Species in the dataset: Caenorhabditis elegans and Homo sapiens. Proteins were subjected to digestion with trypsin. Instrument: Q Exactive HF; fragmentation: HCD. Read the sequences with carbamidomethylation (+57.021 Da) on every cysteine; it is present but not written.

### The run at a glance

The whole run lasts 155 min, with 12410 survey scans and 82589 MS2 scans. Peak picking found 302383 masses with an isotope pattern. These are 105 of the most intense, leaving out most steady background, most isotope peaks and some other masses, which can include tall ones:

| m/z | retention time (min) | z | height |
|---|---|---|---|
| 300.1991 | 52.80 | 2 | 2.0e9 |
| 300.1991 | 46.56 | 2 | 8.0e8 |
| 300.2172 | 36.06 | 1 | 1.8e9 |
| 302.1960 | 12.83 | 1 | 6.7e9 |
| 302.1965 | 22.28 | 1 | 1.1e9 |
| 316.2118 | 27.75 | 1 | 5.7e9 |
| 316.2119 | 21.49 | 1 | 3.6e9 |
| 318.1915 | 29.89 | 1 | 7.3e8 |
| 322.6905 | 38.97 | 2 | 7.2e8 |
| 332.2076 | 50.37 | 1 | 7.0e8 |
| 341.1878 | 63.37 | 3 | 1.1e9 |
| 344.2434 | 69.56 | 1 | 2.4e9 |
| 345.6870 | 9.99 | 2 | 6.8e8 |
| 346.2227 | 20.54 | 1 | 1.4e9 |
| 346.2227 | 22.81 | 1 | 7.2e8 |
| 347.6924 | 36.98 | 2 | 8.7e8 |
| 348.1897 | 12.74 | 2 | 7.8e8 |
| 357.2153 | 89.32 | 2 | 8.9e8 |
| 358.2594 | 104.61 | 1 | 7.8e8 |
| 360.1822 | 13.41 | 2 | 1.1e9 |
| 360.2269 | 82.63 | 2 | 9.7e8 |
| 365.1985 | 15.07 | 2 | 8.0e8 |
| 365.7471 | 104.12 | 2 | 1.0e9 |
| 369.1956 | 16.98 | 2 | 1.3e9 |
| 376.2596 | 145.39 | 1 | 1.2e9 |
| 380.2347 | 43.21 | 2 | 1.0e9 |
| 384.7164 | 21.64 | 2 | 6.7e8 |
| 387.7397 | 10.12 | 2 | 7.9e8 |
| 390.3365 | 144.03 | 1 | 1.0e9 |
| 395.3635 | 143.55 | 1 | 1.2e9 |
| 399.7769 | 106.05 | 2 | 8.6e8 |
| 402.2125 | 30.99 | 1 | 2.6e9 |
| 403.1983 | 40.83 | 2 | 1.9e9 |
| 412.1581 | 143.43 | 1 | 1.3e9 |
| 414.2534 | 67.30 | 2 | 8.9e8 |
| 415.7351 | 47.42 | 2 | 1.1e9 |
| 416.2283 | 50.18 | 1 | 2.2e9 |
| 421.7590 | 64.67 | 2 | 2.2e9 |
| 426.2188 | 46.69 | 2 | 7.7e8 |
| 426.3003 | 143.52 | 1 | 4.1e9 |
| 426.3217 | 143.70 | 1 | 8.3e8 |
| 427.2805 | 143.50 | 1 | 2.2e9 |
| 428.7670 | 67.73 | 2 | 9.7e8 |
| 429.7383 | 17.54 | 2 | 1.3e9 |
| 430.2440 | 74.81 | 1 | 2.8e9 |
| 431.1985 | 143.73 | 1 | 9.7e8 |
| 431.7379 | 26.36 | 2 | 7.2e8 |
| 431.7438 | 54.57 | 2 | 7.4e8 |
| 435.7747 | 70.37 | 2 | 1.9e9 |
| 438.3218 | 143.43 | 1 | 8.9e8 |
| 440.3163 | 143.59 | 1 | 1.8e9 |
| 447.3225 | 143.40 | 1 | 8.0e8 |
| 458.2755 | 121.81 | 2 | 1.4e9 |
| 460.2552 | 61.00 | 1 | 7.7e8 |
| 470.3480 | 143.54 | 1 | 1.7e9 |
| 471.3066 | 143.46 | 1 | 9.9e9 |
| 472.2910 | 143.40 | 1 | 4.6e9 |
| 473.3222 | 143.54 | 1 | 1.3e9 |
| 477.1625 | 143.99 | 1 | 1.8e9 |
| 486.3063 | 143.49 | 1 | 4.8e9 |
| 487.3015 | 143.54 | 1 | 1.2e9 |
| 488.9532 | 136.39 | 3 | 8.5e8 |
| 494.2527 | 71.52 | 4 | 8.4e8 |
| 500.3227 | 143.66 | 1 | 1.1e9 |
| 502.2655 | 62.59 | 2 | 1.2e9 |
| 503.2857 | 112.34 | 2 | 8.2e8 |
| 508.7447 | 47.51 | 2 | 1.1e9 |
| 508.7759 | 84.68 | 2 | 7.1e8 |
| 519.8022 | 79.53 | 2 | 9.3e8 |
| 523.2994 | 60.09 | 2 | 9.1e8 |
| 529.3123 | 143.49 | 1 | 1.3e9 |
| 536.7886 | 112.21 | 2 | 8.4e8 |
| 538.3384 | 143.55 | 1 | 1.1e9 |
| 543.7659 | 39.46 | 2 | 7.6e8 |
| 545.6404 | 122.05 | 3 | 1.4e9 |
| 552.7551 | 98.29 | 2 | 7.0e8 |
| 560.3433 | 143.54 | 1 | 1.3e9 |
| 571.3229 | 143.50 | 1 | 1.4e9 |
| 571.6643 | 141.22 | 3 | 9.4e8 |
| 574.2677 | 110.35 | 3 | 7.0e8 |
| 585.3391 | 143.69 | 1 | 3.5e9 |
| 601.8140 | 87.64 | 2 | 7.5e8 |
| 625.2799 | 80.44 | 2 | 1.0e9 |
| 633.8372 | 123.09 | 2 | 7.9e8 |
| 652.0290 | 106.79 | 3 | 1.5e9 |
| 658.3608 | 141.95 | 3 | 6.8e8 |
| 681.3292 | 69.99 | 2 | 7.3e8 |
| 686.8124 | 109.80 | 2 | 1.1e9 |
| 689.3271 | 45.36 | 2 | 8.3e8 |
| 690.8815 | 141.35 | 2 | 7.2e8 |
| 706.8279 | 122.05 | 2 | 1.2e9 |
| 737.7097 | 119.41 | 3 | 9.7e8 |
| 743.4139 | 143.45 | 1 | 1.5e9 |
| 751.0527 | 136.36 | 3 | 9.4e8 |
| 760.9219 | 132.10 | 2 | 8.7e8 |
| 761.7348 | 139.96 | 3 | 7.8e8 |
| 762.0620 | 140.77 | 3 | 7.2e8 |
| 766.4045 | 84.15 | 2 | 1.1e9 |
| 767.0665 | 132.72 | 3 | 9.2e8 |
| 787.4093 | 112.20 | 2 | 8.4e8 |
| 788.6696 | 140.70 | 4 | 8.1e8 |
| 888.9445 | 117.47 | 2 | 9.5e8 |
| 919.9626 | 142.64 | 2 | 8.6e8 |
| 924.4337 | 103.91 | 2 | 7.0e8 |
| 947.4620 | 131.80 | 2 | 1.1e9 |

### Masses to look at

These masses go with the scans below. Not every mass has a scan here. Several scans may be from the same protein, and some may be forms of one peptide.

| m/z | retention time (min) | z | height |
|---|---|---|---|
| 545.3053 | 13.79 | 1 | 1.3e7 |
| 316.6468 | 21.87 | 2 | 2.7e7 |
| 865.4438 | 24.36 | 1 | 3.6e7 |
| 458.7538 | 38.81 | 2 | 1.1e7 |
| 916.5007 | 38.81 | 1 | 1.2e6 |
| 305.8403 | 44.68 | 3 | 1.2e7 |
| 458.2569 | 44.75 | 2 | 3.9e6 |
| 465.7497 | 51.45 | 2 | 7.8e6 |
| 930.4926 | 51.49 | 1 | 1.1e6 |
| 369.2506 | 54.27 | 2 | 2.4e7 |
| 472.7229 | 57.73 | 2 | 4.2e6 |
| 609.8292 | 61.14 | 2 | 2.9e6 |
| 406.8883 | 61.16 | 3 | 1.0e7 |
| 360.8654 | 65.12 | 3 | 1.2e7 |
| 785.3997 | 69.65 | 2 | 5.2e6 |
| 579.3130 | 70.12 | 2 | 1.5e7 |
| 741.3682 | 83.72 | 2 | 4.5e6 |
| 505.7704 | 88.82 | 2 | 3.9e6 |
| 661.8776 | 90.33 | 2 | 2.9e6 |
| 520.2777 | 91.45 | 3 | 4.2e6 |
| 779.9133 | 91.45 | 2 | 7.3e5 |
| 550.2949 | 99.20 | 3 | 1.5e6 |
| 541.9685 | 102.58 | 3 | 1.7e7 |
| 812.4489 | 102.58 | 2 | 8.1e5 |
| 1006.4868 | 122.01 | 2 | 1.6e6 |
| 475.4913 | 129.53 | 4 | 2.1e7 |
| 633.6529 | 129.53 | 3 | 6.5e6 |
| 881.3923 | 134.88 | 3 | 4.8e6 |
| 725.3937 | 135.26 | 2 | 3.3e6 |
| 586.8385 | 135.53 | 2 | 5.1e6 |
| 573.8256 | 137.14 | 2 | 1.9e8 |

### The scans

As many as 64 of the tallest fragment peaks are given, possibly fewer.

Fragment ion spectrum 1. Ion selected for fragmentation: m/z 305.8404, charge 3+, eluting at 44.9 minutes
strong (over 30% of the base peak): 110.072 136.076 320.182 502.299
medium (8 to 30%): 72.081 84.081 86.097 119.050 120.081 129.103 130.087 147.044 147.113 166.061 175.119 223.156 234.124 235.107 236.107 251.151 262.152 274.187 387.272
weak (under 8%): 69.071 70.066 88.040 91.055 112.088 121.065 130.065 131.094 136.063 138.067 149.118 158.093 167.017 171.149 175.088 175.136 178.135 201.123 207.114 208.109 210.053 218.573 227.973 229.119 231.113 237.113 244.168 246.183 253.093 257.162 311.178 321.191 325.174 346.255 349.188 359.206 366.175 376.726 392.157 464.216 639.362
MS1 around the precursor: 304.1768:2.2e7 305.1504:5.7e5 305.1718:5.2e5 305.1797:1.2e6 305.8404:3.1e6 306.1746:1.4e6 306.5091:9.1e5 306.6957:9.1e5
Fragment ions:
* 175.119 = y1 +R
* 274.187 = y2 +V
* 387.272 = y3 +I
* 502.299 = y4 +D
* 639.362 = y5 +H
* 320.182 = y5++
* 376.726 = y6++ +L
* 158.093 = y1-NH3
* 257.162 = y2-NH3
* 311.178 = y5-H2O++
* 201.123 = int. DI-CO
* 223.156 = int. LH-CO
* 229.119 = int. DI
* 251.151 = int. LH
* 253.093 = int. HD
* 366.175 = int. LHD
* 72.081 = Imm-V
* 86.097 = Imm-L/I
* 88.040 = Imm-D
* 110.072 = Imm-H
* 112.088 = Imm-R-NH3
* 136.076 = Imm-Y
Likeliest peptide: YLHDIVR
Reliability: 99%
Protein: 26S proteasome non-ATPase regulatory subunit 7 (rpn-8, O61792)

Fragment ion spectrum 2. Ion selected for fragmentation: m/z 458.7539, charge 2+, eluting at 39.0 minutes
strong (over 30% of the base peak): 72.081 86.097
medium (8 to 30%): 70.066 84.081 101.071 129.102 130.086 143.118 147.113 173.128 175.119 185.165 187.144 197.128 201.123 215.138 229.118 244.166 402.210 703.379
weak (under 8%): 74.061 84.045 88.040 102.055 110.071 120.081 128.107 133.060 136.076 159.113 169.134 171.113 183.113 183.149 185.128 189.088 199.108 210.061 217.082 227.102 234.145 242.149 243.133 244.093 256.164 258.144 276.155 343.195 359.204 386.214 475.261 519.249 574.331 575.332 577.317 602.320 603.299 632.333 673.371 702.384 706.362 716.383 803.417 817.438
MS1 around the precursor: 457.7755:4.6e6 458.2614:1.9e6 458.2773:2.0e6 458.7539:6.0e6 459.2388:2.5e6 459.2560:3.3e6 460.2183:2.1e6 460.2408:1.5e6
Fragment ions:
* 147.113 = y1 +K
* 244.166 = y2 +P
* 603.299 = y5 +EET
* 716.383 = y6 +I
* 817.438 = y7 +T
* 201.123 = b2 +VT
* 129.102 = y1-H2O
* 130.086 = y1-NH3
* 229.118 = y4-NH3++
* 183.113 = b2-H2O
* 173.128 = a2
* 171.113 = int. TP-CO
* 187.144 = int. TI-CO
* 197.128 = int. TI-H2O
* 199.108 = int. TP
* 215.138 = int. TI
* 243.133 = int. IE
* 70.066 = Imm-P
* 72.081 = Imm-V
* 74.061 = Imm-T
* 84.045 = Imm-E-H2O
* 84.081 = Imm-K-NH3
* 86.097 = Imm-L/I
* 102.055 = Imm-E
Likeliest peptide: VTIEETPK
Reliability: 90%
Runners-up: IPESTLEK [10%]
More than one peptide fits the precursor and some of the fragments.
Protein: Putative 6-pyruvoyl tetrahydrobiopterin synthase (ptps-1, O02058)

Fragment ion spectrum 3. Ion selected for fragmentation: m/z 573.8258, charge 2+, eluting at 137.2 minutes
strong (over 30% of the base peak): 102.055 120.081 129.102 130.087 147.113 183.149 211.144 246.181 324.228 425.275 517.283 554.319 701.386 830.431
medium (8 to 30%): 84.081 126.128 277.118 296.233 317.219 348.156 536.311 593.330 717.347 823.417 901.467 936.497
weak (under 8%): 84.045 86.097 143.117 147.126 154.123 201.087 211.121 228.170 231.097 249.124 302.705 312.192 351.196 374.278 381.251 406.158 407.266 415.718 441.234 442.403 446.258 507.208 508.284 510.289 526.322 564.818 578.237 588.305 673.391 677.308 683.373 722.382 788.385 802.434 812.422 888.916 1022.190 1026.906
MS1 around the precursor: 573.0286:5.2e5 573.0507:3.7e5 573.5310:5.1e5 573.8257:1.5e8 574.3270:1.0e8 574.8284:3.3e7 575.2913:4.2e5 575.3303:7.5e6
Fragment ions:
* 147.113 = y1 +K
* 246.181 = y2 +V
* 446.258 = y4 +P[+15.9949]S
* 593.330 = y5 +F
* 441.234 = b3 +HFR
* 554.319 = b4 +L
* 701.386 = b5 +F
* 351.196 = b5++
* 901.467 = b7 +P[+15.9949]S
* 129.102 = y1-H2O
* 130.087 = y1-NH3
* 228.170 = y2-H2O
* 536.311 = b4-H2O
* 683.373 = b5-H2O
* 526.322 = a4
* 673.391 = a5
* 564.818 = prec-H2O++
* 348.156 = int. FP[+15.9949]S
* 84.081 = Imm-K-NH3
* 86.097 = Imm-L/I
* 120.081 = Imm-F
Likeliest peptide: HFRLFP[+15.9949]SVK
Reliability: 65%
Protein: Gamma-glutamyltranspeptidase 1 (CELE_T03D8.6, B5BM47), if the peptide is right

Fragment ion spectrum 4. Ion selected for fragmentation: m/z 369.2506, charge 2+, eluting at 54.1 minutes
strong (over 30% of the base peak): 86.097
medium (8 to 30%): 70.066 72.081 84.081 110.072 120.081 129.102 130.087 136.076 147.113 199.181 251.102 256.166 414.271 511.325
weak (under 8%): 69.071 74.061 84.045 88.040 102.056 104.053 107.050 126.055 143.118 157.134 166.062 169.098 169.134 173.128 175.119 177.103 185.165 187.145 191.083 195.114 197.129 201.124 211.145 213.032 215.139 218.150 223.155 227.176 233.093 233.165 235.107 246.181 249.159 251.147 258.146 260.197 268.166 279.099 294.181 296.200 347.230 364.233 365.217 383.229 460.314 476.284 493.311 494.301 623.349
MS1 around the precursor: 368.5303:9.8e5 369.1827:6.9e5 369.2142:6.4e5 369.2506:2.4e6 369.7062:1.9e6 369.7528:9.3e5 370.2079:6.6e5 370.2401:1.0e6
Fragment ions: no assignments
Likeliest peptide: unidentified

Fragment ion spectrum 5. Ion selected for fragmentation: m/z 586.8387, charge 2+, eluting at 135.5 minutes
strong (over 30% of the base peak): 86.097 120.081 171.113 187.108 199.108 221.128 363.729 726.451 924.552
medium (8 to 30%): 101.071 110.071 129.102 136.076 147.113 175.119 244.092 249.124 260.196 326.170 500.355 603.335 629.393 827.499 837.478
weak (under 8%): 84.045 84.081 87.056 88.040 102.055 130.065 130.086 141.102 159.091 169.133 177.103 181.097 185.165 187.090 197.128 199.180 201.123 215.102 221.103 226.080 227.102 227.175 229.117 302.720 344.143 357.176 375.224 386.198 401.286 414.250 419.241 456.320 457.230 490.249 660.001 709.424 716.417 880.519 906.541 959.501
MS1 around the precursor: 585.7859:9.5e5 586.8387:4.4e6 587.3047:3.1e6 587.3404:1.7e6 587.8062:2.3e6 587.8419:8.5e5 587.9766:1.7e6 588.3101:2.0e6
Fragment ions:
* 175.119 = y1 +R
* 401.286 = y3 +LL
* 500.355 = y4 +V
* 629.393 = y5 +E
* 726.451 = y6 +P
* 363.729 = y6++
* 827.499 = y7 +T
* 414.250 = y7++
* 924.552 = y8 +P
* 249.124 = b2 +TF
* 709.424 = y6-NH3
* 906.541 = y8-H2O
* 221.128 = a2
* 171.113 = int. PT-CO
* 181.097 = int. PT-H2O
* 199.108 = int. PT
* 199.180 = int. LL-CO
* 201.123 = int. EV-CO
* 227.102 = int. PE
* 227.175 = int. LL
* 229.117 = int. EV
* 326.170 = int. PEV
* 84.045 = Imm-E-H2O
* 86.097 = Imm-L/I
* 102.055 = Imm-E
* 120.081 = Imm-F
Likeliest peptide: TFPTPEVLLR
Reliability: 99%
Protein: Cleft lip and palate transmembrane protein 1 homolog (C36B7.6, Q966P8)
Likely co-fragmented peptide: DVNEILDDLK/2 at m/z 587.31, with y1 147.113, b2 215.102, y2 260.196, y3 375.224, y4 490.249, y5 603.335, y6 716.417, y8 959.501

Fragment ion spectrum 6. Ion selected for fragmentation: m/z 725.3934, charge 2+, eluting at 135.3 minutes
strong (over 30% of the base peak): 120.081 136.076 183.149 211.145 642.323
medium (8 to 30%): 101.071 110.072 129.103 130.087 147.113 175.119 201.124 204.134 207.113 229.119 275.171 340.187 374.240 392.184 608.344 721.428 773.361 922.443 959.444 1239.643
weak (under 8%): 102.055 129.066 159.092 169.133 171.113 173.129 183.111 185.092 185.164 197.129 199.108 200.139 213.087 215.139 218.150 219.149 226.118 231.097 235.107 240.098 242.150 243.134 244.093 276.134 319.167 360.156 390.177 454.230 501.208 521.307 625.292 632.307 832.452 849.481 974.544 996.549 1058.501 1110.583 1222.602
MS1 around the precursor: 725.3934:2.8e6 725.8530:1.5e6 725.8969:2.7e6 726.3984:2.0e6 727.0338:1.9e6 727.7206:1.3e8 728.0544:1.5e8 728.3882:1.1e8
Fragment ions:
* 147.113 = y1 +K
* 218.150 = y2 +A
* 275.171 = y3 +G
* 374.240 = y4 +V
* 521.307 = y5 +F
* 608.344 = y6 +S
* 721.428 = y7 +L
* 849.481 = y8 +Q
* 996.549 = y9 +F
* 1110.583 = y10 +N
* 1239.643 = y11 +E
* 211.145 = b2 +PI
* 340.187 = b3 +E
* 454.230 = b4 +N
* 129.103 = y1-H2O
* 130.087 = y1-NH3
* 200.139 = y2-H2O
* 201.124 = y2-NH3
* 832.452 = y8-NH3
* 1222.602 = y11-NH3
* 183.149 = a2
* 129.066 = int. GA
* 207.113 = int. SF-CO
* 215.139 = int. IE-CO
* 235.107 = int. SF
* 242.150 = int. QL
* 243.134 = int. IE
* 244.093 = int. EN
* 276.134 = int. FQ
* 390.177 = int. NFQ
* 101.071 = Imm-Q
* 102.055 = Imm-E
* 120.081 = Imm-F
Likeliest peptide: PIENFQLSFVGAK
Reliability: 99%
Protein: Myelin regulatory factor homolog 2 (myrf-2, D9PTN5)

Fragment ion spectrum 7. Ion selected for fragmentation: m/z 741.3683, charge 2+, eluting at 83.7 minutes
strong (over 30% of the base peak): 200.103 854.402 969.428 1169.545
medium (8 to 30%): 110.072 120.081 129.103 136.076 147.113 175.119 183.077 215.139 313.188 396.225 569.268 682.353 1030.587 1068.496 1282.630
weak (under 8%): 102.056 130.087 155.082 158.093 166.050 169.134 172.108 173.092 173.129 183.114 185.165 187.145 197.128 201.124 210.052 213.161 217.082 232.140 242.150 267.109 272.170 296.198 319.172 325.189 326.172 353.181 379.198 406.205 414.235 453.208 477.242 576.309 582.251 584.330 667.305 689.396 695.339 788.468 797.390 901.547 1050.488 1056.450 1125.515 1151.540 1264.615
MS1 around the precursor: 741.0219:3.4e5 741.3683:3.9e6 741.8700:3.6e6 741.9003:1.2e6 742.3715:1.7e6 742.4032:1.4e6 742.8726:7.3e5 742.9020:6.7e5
Fragment ions:
* 175.119 = y1 +R
* 232.140 = y2 +G
* 319.172 = y3 +S
* 406.205 = y4 +S
* 569.268 = y5 +Y
* 682.353 = y6 +I
* 854.402 = y8 +GD
* 969.428 = y9 +D
* 1068.496 = y10 +V
* 1169.545 = y11 +T
* 1282.630 = y12 +L
* 200.103 = b2 +AQ
* 313.188 = b3 +L
* 414.235 = b4 +T
* 158.093 = y1-NH3
* 1050.488 = y10-H2O
* 1151.540 = y11-H2O
* 1264.615 = y12-H2O
* 183.077 = b2-NH3
* 396.225 = b4-H2O
* 172.108 = a2
* 173.129 = int. TV-CO
* 183.114 = int. TV-H2O
* 187.145 = int. LT-CO
* 197.128 = int. LT-H2O
* 201.124 = int. TV
* 215.139 = int. LT
* 242.150 = int. QL
* 136.076 = Imm-Y
Likeliest peptide: AQLTVDGDIYSSGR
Reliability: 99%
Protein: Myelin regulatory factor homolog 2 (myrf-2, D9PTN5)
Likely co-fragmented peptide: TDVHEIVLVGGSTR/2 at m/z 741.90, with b2 217.082, b4 453.208, y5 477.242, y6 576.309, b5 582.251, y7 689.396, b6 695.339, y8 788.468, y9 901.547, y10 1030.587

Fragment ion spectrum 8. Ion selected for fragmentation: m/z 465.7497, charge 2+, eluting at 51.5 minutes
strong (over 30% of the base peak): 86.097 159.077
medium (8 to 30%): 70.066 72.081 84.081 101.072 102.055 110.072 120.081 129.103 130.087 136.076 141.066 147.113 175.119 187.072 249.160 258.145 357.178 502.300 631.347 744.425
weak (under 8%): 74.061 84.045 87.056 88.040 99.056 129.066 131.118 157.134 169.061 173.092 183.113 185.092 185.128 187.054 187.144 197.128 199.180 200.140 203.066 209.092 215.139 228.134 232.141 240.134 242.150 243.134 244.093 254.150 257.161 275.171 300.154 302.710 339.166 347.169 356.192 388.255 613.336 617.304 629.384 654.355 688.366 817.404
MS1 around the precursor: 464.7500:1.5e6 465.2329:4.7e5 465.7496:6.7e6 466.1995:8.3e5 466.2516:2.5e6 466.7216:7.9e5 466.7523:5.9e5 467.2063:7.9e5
Fragment ions:
* 147.113 = y1 +K
* 275.171 = y2 +Q
* 388.255 = y3 +L
* 502.300 = y4 +N
* 631.347 = y5 +E
* 744.425 = y6 +L
* 187.072 = b2 +DA
* 300.154 = b3 +L
* 129.103 = y1-H2O
* 130.087 = y1-NH3
* 257.161 = y2-H2O
* 258.145 = y2-NH3
* 613.336 = y5-H2O
* 169.061 = b2-H2O
* 88.040 = a1
* 159.077 = a2
* 157.134 = int. AL-CO
* 185.128 = int. AL
* 200.140 = int. NL-CO
* 215.139 = int. LE-CO
* 228.134 = int. NL
* 242.150 = int. LQ
* 243.134 = int. LE
* 244.093 = int. EN
* 339.166 = int. LEN-H2O
* 356.192 = int. NLQ
* 357.178 = int. LEN
* 84.045 = Imm-E-H2O
* 84.081 = Imm-K-NH3
* 86.097 = Imm-L/I
* 87.056 = Imm-N
* 101.072 = Imm-Q
* 102.055 = Imm-E
Likeliest peptide: DALENLQK
Reliability: 95%
Protein: Myelin regulatory factor homolog 2 (myrf-2, D9PTN5)

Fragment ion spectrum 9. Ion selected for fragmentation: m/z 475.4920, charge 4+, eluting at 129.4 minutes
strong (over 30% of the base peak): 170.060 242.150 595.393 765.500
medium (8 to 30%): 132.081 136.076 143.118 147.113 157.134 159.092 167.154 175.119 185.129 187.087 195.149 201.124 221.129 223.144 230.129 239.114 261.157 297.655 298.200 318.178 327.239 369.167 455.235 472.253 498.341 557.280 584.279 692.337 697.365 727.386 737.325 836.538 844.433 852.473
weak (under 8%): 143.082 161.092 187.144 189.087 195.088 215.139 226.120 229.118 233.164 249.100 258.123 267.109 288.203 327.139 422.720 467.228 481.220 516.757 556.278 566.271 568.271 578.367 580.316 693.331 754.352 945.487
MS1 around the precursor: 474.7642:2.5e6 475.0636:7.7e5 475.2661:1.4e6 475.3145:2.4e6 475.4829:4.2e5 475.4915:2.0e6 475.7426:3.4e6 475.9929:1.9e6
Fragment ions:
* 147.113 = y1 +K
* 261.157 = y2 +N
* 318.178 = y3 +G
* 455.235 = y4 +H
* 584.279 = y5 +E
* 697.365 = y6 +L
* 844.433 = y7 +F
* 422.720 = y7++
* 945.487 = y8 +T
* 516.757 = y9++ +S
* 754.352 = b6
* 566.271 = y5-H2O
* 159.092 = Imm-W
Likeliest peptide: WTHTIDLSTFLEHGNK
Reliability: 99%
Protein: Ig-like domain-containing protein (wrk-1, Q5WRR1)

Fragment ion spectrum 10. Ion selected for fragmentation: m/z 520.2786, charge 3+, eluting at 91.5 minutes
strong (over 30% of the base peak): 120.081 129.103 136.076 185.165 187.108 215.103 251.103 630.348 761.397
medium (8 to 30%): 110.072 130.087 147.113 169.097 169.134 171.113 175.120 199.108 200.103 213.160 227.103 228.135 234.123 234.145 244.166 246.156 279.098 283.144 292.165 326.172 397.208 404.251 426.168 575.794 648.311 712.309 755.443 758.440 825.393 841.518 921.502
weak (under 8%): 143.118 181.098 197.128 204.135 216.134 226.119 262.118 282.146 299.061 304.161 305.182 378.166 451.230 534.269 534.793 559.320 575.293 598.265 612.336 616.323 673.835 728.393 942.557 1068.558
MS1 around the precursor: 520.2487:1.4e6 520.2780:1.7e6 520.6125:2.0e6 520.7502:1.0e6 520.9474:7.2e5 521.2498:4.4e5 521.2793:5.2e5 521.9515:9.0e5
Fragment ions:
* 147.113 = y1 +K
* 234.145 = y2 +S
* 305.182 = y3 +A
* 404.251 = y4 +V
* 630.348 = y6 +PE
* 758.440 = y7 +K
* 921.502 = y8 +Y
* 534.793 = y9++ +F
* 616.323 = y10++ +Y
* 673.835 = y11++ +D
* 213.160 = b2 +IV
* 129.103 = y1-H2O
* 130.087 = y1-NH3
* 216.134 = y2-H2O
* 612.336 = y6-H2O
* 185.165 = a2
* 326.172 = int. PEV
* 378.166 = int. VDY
* 397.208 = int. PEVA
* 426.168 = int. DYF
* 120.081 = Imm-F
* 136.076 = Imm-Y
Likeliest peptide: IVDYFYKPEVASK
Reliability: 99%
Protein: Myelin regulatory factor homolog 2 (myrf-2, D9PTN5)

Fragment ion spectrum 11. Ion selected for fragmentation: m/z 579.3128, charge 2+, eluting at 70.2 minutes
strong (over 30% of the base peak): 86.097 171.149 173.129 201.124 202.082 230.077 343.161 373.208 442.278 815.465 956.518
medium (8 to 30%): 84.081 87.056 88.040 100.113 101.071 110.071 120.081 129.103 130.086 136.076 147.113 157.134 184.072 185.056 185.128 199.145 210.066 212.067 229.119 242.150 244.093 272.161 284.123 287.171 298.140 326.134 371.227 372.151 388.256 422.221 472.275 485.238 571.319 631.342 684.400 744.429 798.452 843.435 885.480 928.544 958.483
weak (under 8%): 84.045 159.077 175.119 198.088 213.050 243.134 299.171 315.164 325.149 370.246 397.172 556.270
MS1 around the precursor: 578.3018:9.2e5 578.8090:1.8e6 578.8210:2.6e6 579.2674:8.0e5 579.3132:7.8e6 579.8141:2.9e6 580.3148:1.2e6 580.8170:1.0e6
Fragment ions:
* 147.113 = y1 +K
* 388.256 = y3 +QL
* 631.342 = y5 +NE
* 744.429 = y6 +I
* 815.465 = y7 +A
* 928.544 = y8 +I
* 230.077 = b2 +ND
* 343.161 = b3 +I
* 129.103 = y1-H2O
* 130.086 = y1-NH3
* 370.246 = y3-H2O
* 371.227 = y3-NH3
* 212.067 = b2-H2O
* 213.050 = b2-NH3
* 325.149 = b3-H2O
* 326.134 = b3-NH3
* 397.172 = b4-NH3
* 87.056 = a1
* 202.082 = a2
* 315.164 = a3
* 157.134 = int. IA-CO
* 185.128 = int. IA
* 201.124 = int. DI-CO
* 229.119 = int. DI
* 242.150 = int. QL
* 244.093 = int. NE
* 299.171 = int. AIN
* 372.151 = int. NEQ
* 485.238 = int. INEQ
* 84.045 = Imm-E-H2O
* 84.081 = Imm-K-NH3
* 86.097 = Imm-L/I
* 88.040 = Imm-D
* 101.071 = Imm-Q
Likeliest peptide: NDIAINEQLK
Reliability: 99%
Protein: 26S proteasome non-ATPase regulatory subunit 7 (rpn-8, O61792)

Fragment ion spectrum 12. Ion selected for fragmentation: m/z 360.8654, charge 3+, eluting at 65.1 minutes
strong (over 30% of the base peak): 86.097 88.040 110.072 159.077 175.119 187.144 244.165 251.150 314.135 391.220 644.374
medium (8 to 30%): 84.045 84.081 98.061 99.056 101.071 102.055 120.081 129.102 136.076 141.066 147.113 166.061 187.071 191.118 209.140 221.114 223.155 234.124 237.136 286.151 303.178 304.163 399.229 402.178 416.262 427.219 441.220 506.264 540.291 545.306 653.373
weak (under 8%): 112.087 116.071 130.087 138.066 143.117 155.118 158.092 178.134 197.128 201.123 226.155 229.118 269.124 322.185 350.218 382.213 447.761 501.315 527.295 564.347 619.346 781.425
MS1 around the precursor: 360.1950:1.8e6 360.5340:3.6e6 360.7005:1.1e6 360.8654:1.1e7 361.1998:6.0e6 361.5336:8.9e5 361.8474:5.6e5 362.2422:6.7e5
Fragment ions:
* 175.119 = y1 +R
* 303.178 = y2 +Q
* 416.262 = y3 +L
* 545.306 = y4 +E
* 644.374 = y5 +V
* 781.425 = y6 +H
* 391.220 = y6++
* 447.761 = y7++ +L
* 187.071 = b2 +DA
* 158.092 = y1-NH3
* 286.151 = y2-NH3
* 527.295 = y4-H2O
* 382.213 = y6-H2O++
* 88.040 = a1
* 159.077 = a2
* 201.123 = int. VE-CO
* 209.140 = int. HV-CO
* 223.155 = int. LH-CO
* 229.118 = int. VE
* 237.136 = int. HV
* 251.150 = int. LH
* 322.185 = int. ALH
* 350.218 = int. LHV
* 84.045 = Imm-E-H2O
* 86.097 = Imm-L/I
* 101.071 = Imm-Q
* 102.055 = Imm-E
* 110.072 = Imm-H
* 112.087 = Imm-R-NH3
Likeliest peptide: DALHVELQR
Reliability: 99%
Protein: Ig-like domain-containing protein (wrk-1, Q5WRR1)

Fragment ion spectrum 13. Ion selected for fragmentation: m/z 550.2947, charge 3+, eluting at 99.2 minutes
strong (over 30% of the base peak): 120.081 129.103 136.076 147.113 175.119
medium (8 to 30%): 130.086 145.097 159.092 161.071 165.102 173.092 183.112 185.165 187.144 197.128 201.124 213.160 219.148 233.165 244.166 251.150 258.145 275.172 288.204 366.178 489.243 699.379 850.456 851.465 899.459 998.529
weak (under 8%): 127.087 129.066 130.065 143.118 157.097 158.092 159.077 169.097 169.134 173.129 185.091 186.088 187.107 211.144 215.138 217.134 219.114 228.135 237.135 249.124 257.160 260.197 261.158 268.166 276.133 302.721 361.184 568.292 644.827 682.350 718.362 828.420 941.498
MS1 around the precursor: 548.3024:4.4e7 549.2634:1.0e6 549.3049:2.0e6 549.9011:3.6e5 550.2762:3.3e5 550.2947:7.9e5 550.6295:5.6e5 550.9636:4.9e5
Fragment ions:
* 175.119 = y1 +R
* 361.184 = y3 +GE
* 489.243 = y4 +Q
* 699.379 = y6 +PL
* 828.420 = y7 +E
* 899.459 = y8 +A
* 998.529 = y9 +V
* 568.292 = y10++ +H
* 682.350 = y12++ +DI
* 173.092 = b2 +AT
* 158.092 = y1-NH3
* 268.166 = b3-H2O
* 145.097 = a2
* 366.178 = int. DIH
Likeliest peptide: ATIDIHVAEPLQGER
Reliability: 99%
Protein: Ig-like domain-containing protein (wrk-1, Q5WRR1)

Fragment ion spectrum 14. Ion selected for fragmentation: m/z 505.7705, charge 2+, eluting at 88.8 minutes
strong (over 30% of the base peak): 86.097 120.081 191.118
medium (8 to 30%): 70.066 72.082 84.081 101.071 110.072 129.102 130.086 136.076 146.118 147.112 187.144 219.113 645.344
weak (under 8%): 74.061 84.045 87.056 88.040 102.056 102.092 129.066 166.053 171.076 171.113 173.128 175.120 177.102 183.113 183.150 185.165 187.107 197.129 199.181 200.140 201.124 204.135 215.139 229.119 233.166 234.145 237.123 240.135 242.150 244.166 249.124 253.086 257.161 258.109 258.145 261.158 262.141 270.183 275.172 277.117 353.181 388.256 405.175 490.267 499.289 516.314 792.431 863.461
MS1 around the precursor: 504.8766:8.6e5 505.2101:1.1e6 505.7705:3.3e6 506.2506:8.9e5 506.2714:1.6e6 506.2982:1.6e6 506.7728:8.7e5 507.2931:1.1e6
Fragment ions:
* 147.112 = y1 +K
* 275.172 = y2 +Q
* 388.256 = y3 +L
* 516.314 = y4 +Q
* 792.431 = y6 +FE
* 863.461 = y7 +A
* 219.113 = b2 +FA
* 129.102 = y1-H2O
* 130.086 = y1-NH3
* 257.161 = y2-H2O
* 258.145 = y2-NH3
* 499.289 = y4-NH3
* 191.118 = a2
* 242.150 = int. QL
* 249.124 = int. FE-CO
* 258.109 = int. EQ
* 277.117 = int. FE
* 405.175 = int. FEQ
* 84.045 = Imm-E-H2O
* 84.081 = Imm-K-NH3
* 86.097 = Imm-L/I
* 101.071 = Imm-Q
* 102.056 = Imm-E
* 120.081 = Imm-F
Likeliest peptide: FAFEQLQK
Reliability: 99%
Protein: Protein phosphatase 1 regulatory subunit 14B (CELE_F55C10.5, Q7YX00)

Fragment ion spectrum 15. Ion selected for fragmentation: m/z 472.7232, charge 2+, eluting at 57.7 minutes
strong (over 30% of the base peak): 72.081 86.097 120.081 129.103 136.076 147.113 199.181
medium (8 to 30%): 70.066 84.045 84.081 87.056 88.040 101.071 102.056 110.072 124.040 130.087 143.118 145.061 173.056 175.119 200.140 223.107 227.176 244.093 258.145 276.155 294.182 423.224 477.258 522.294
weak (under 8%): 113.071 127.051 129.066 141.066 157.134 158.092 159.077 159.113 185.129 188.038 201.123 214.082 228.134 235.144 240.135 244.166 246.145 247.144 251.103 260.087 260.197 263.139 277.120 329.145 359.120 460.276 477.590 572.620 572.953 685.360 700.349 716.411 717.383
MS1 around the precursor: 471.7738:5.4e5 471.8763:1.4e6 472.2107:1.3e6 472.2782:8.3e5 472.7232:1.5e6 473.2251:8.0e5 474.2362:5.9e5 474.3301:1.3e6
Fragment ions:
* 147.113 = y1 +K
* 276.155 = y2 +E
* 423.224 = y3 +F
* 522.294 = y4 +V
* 685.360 = y5 +Y
* 173.056 = b2 +DG
* 260.087 = b3 +S
* 129.103 = y1-H2O
* 130.087 = y1-NH3
* 258.145 = y2-H2O
* 88.040 = a1
* 145.061 = a2
* 72.081 = Imm-V
* 84.045 = Imm-E-H2O
* 84.081 = Imm-K-NH3
* 102.056 = Imm-E
* 120.081 = Imm-F
* 136.076 = Imm-Y
Likeliest peptide: DGSYVFEK
Reliability: 99%
Protein: Cleft lip and palate transmembrane protein 1 homolog (C36B7.6, Q966P8)

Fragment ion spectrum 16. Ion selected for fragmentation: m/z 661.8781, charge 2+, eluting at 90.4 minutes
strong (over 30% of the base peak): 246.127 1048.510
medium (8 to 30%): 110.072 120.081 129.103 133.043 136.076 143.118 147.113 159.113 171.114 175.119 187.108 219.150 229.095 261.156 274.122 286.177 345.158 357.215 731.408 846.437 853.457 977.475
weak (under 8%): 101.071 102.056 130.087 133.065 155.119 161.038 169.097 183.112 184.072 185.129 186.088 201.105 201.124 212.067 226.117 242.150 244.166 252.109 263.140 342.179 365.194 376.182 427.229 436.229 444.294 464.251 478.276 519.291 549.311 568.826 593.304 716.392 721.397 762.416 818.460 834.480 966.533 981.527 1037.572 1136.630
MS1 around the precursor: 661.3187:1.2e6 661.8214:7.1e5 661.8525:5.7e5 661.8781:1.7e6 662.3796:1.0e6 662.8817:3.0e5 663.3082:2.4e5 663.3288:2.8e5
Fragment ions:
* 147.113 = y1 +K
* 261.156 = y2 +N
* 376.182 = y3 +D
* 716.392 = y6 +NLI
* 853.457 = y7 +H
* 427.229 = y7++
* 966.533 = y8 +L
* 1037.572 = y9 +A
* 519.291 = y9++
* 1136.630 = y10 +V
* 568.826 = y10++
* 187.108 = b2 +SV
* 286.177 = b3 +V
* 357.215 = b4 +A
* 721.397 = b7 +LHN
* 834.480 = b8 +L
* 129.103 = y1-H2O
* 130.087 = y1-NH3
* 169.097 = b2-H2O
* 159.113 = a2
* 365.194 = int. LHN
* 436.229 = int. ALHN
* 478.276 = int. LHNL
* 110.072 = Imm-H
Likeliest peptide: SVVALHNLIDNK
Reliability: 99%
Protein: 26S proteasome non-ATPase regulatory subunit 7 (rpn-8, O61792)
Likely co-fragmented peptide: CIAMDGTEGLVR/2 at m/z 661.32, with y1 175.119, b2 274.122, b3 345.158, y4 444.294, y7 731.408, y8 846.437, y9 977.475, y10 1048.510

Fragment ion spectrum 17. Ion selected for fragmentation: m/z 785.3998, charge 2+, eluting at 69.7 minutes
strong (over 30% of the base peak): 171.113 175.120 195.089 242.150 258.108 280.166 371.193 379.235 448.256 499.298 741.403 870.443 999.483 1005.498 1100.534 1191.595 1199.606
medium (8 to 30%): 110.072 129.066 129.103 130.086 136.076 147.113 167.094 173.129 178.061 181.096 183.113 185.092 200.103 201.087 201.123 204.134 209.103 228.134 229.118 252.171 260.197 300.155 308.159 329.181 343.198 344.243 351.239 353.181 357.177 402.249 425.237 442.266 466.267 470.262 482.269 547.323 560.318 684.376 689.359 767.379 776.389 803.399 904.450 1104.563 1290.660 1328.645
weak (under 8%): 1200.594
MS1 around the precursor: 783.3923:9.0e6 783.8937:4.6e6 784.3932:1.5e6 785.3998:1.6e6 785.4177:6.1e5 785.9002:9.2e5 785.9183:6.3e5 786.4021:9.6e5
Fragment ions:
* 175.120 = y1 +R
* 402.249 = y3 +NI
* 499.298 = y4 +P
* 684.376 = y6 +GQ
* 741.403 = y7 +G
* 870.443 = y8 +E
* 999.483 = y9 +E
* 1100.534 = y10 +T
* 1199.606 = y11 +V
* 1328.645 = y12 +E
* 171.113 = b2 +LG
* 242.150 = b3 +A
* 371.193 = b4 +E
* 470.262 = b5 +V
* 482.269 = y4-NH3
* 353.181 = b4-H2O
* 343.198 = a4
* 442.266 = a5
* 776.389 = prec-H2O++
* 258.108 = int. GAE
* 300.155 = int. AEV
* 357.177 = int. GAEV
Likeliest peptide: LGAEVTEEGGQPNIR
Reliability: 99%
Protein: Myelin regulatory factor homolog 2 (myrf-2, D9PTN5)

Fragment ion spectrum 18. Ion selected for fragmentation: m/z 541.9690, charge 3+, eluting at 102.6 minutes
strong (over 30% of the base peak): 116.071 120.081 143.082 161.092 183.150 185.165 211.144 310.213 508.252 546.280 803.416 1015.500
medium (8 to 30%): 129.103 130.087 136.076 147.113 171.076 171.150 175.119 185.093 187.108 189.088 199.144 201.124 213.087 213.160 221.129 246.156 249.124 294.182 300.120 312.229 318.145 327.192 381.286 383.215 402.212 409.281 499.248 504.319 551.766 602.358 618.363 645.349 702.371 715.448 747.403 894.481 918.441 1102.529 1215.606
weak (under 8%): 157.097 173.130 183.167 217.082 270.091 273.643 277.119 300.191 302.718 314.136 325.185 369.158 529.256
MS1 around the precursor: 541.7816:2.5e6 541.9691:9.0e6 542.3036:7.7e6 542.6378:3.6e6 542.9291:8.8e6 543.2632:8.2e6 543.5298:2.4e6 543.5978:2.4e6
Fragment ions:
* 175.119 = y1 +R
* 246.156 = y2 +A
* 383.215 = y3 +H
* 546.280 = y4 +Y
* 273.643 = y4++
* 645.349 = y5 +V
* 702.371 = y6 +G
* 803.416 = y7 +T
* 402.212 = y7++
* 918.441 = y8 +D
* 1015.500 = y9 +P
* 508.252 = y9++
* 1102.529 = y10 +S
* 551.766 = y10++
* 1215.606 = y11 +I
* 211.144 = b2 +PL
* 310.213 = b3 +V
* 409.281 = b4 +V
* 529.256 = y4-NH3
* 499.248 = y9-H2O++
* 183.150 = a2
* 381.286 = a4
* 129.103 = int. GV-CO
* 157.097 = int. GV
* 171.150 = int. VV-CO
* 173.130 = int. IS-CO
* 185.093 = int. SP
* 185.165 = int. LV-CO
* 189.088 = int. DT-CO
* 199.144 = int. VV
* 201.124 = int. IS
* 213.087 = int. PD
* 213.160 = int. LV
* 217.082 = int. DT
* 300.120 = int. SPD
* 300.191 = int. VIS
* 312.229 = int. LVV
* 314.136 = int. PDT
* 136.076 = Imm-Y
Likeliest peptide: PLVVISPDTGVYHAR
Reliability: 99%
Protein: Ig-like domain-containing protein (wrk-1, Q5WRR1)

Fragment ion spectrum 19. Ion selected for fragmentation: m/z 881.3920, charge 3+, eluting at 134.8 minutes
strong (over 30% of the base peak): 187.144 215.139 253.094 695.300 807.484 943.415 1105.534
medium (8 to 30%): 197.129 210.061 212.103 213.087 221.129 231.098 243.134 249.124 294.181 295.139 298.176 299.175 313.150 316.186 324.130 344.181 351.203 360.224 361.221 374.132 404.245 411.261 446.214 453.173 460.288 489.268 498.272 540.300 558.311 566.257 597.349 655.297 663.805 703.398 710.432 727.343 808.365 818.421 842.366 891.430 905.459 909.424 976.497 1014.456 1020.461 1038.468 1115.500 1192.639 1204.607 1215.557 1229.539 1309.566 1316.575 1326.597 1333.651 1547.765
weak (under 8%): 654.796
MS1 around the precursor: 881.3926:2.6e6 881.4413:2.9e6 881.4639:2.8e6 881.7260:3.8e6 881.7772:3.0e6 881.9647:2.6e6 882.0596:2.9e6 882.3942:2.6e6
Fragment ions:
* 294.181 = y2 +FK
* 351.203 = y3 +G
* 498.272 = y4 +F
* 727.343 = y6 +ND
* 842.366 = y7 +D
* 943.415 = y8 +T
* 1014.456 = y9 +A
* 1115.500 = y10 +T
* 1229.539 = y11 +N
* 1326.597 = y12 +P
* 663.805 = y12++
* 253.094 = b2 +DH
* 324.130 = b3 +A
* 453.173 = b4 +E
* 566.257 = b5 +L
* 695.300 = b6 +E
* 909.424 = b8 +IT
* 1038.468 = b9 +E
* 1316.575 = b11 +YD
* 1309.566 = y12-NH3
* 654.796 = y12-H2O++
* 655.297 = y12-NH3++
* 891.430 = b8-H2O
* 446.214 = b8-H2O++
* 1020.461 = b9-H2O
* 295.139 = int. PNT-H2O
* 313.150 = int. PNT
* 344.181 = int. EIT
Likeliest peptide: DHAELEITEYDPNTATDNDFGFK
Reliability: 99%
Protein: Myelin regulatory factor homolog 2 (myrf-2, D9PTN5)
Likely co-fragmented peptide: TITLEVEASDTIENVK/2 at m/z 881.46, with b2 215.139, b3 316.186, y3 360.224, y4 489.268, b5 558.311, y6 703.398, y7 818.421, y8 905.459, y9 976.497, y10 1105.534, y11 1204.607, y12 1333.651

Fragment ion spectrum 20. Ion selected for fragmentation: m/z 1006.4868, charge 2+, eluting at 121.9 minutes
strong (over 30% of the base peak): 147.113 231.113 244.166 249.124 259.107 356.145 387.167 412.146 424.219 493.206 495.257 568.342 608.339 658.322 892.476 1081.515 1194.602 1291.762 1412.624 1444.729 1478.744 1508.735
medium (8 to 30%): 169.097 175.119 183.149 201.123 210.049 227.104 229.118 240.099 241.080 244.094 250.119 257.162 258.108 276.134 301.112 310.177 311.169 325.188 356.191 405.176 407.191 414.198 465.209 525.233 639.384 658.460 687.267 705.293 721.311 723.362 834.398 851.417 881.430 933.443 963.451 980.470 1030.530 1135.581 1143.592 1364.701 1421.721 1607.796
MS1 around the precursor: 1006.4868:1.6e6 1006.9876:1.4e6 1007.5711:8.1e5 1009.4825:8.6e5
Fragment ions:
* 147.113 = y1 +K
* 310.177 = y2 +Y
* 424.219 = y3 +N
* 495.257 = y4 +A
* 608.339 = y5 +L
* 723.362 = y6 +D
* 851.417 = y7 +Q
* 980.470 = y8 +E
* 1081.515 = y9 +T
* 1194.602 = y10 +I
* 1364.701 = y12 +GL
* 1421.721 = y13 +G
* 1478.744 = y14 +G
* 1607.796 = y15 +E
* 405.176 = b3 +EFQ
* 705.293 = b7
* 407.191 = y3-NH3
* 834.398 = y7-NH3
* 963.451 = y8-NH3
* 933.443 = y17-NH3++
* 259.107 = b2-H2O
* 387.167 = b3-H2O
* 687.267 = b7-H2O
* 249.124 = a2
* 201.123 = int. DL-CO
* 229.118 = int. DL
* 240.099 = int. QE-H2O
* 244.094 = int. QD
* 258.108 = int. QE
* 276.134 = int. FQ
* 301.112 = int. EGGG
* 414.198 = int. DLAN
Likeliest peptide: EFQEGGGLITEQDLANYK
Reliability: 99%
Protein: Gamma-glutamyltranspeptidase 1 (CELE_T03D8.6, B5BM47)

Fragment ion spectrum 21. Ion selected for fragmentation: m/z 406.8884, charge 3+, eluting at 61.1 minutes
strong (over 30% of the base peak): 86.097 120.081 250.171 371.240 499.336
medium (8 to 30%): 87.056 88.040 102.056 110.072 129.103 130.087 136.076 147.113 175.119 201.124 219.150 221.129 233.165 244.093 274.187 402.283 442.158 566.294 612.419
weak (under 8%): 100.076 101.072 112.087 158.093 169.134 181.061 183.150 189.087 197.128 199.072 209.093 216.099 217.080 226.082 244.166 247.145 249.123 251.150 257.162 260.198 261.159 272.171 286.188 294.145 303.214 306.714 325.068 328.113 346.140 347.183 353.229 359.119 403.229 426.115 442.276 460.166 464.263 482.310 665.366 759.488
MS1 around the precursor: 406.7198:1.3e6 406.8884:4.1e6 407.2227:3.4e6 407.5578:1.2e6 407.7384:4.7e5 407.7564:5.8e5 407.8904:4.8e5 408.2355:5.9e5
Fragment ions:
* 147.113 = y1 +K
* 303.214 = y2 +R
* 402.283 = y3 +V
* 499.336 = y4 +P
* 250.171 = y4++
* 612.419 = y5 +I
* 306.714 = y5++
* 759.488 = y6 +F
* 244.093 = b2 +NE
* 359.119 = b3 +D
* 460.166 = b4 +T
* 129.103 = y1-H2O
* 130.087 = y1-NH3
* 286.188 = y2-NH3
* 482.310 = y4-NH3
* 226.082 = b2-H2O
* 442.158 = b4-H2O
* 87.056 = a1
* 216.099 = a2
* 169.134 = int. PV-CO
* 189.087 = int. DT-CO
* 197.128 = int. PV
* 199.072 = int. DT-H2O
* 217.080 = int. DT
* 221.129 = int. TF-CO
* 233.165 = int. FI-CO
* 249.123 = int. TF
* 261.159 = int. FI
* 353.229 = int. PVR
* 86.097 = Imm-L/I
* 88.040 = Imm-D
* 102.056 = Imm-E
* 112.087 = Imm-R-NH3
* 120.081 = Imm-F
Likeliest peptide: NEDTFIPVRK
Reliability: 99%
Protein: Ig-like domain-containing protein (wrk-1, Q5WRR1)

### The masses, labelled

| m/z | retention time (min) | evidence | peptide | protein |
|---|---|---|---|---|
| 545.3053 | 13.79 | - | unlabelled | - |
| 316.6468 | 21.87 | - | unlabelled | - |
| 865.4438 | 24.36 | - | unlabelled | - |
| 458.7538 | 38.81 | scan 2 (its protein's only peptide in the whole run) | VTIEETPK | ptps-1 (rests on one peptide) |
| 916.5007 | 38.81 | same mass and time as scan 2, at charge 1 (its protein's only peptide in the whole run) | VTIEETPK | ptps-1 (rests on one peptide) |
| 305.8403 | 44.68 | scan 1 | YLHDIVR | rpn-8 |
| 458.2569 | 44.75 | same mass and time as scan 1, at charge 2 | YLHDIVR | rpn-8 |
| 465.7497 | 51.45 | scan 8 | DALENLQK | myrf-2 |
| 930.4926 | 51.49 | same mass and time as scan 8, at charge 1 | DALENLQK | myrf-2 |
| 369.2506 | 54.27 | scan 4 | unlabelled | - |
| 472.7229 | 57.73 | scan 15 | DGSYVFEK | C36B7.6 |
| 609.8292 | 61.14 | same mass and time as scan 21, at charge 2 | NEDTFIPVRK | wrk-1 |
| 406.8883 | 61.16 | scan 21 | NEDTFIPVRK | wrk-1 |
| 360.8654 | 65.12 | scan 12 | DALHVELQR | wrk-1 |
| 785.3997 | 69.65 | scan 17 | LGAEVTEEGGQPNIR | myrf-2 |
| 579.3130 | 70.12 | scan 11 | NDIAINEQLK | rpn-8 |
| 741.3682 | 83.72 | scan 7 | AQLTVDGDIYSSGR | myrf-2 |
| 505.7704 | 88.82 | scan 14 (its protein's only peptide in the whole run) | FAFEQLQK | Protein phosphatase 1 regulatory subunit 14B (Q7YX00) (rests on one peptide) |
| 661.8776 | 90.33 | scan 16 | SVVALHNLIDNK | rpn-8 |
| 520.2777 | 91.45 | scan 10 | IVDYFYKPEVASK | myrf-2 |
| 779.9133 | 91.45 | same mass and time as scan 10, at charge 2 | IVDYFYKPEVASK | myrf-2 |
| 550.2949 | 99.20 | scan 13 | ATIDIHVAEPLQGER | wrk-1 |
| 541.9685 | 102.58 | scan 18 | PLVVISPDTGVYHAR | wrk-1 |
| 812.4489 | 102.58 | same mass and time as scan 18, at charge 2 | PLVVISPDTGVYHAR | wrk-1 |
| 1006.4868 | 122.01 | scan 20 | EFQEGGGLITEQDLANYK | Gamma-glutamyltranspeptidase 1 (B5BM47) |
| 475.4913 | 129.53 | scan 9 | WTHTIDLSTFLEHGNK | wrk-1 |
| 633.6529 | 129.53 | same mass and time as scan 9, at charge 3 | WTHTIDLSTFLEHGNK | wrk-1 |
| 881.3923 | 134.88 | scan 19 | DHAELEITEYDPNTATDNDFGFK | myrf-2 |
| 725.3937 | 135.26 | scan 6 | PIENFQLSFVGAK | myrf-2 |
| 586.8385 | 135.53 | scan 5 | TFPTPEVLLR | C36B7.6 |
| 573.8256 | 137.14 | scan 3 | HFRLFP[+15.9949]SVK (uncertain) | Gamma-glutamyltranspeptidase 1 (B5BM47), if the peptide is right |

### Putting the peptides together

- Scans 1, 11 and 16: 3 peptides of 26S proteasome non-ATPase regulatory subunit 7 (rpn-8, O61792). These scans cover residues 137-146, 244-250 and 301-312 of its 362 residues.
- Scans 5 and 15: 2 peptides of Cleft lip and palate transmembrane protein 1 homolog (C36B7.6, Q966P8). These scans cover residues 119-136 of its 602 residues.
- Scans 6, 7, 8, 10, 17 and 19: 6 peptides of Myelin regulatory factor homolog 2 (myrf-2, D9PTN5). These scans cover residues 308-322, 397-409, 542-555, 575-582, 585-597 and 823-845 of its 1009 residues.
- Scans 9, 12, 13, 18 and 21: 5 peptides of Ig-like domain-containing protein (wrk-1, Q5WRR1). These scans cover residues 123-137, 206-220, 228-237, 381-396 and 415-423 of its 452 residues.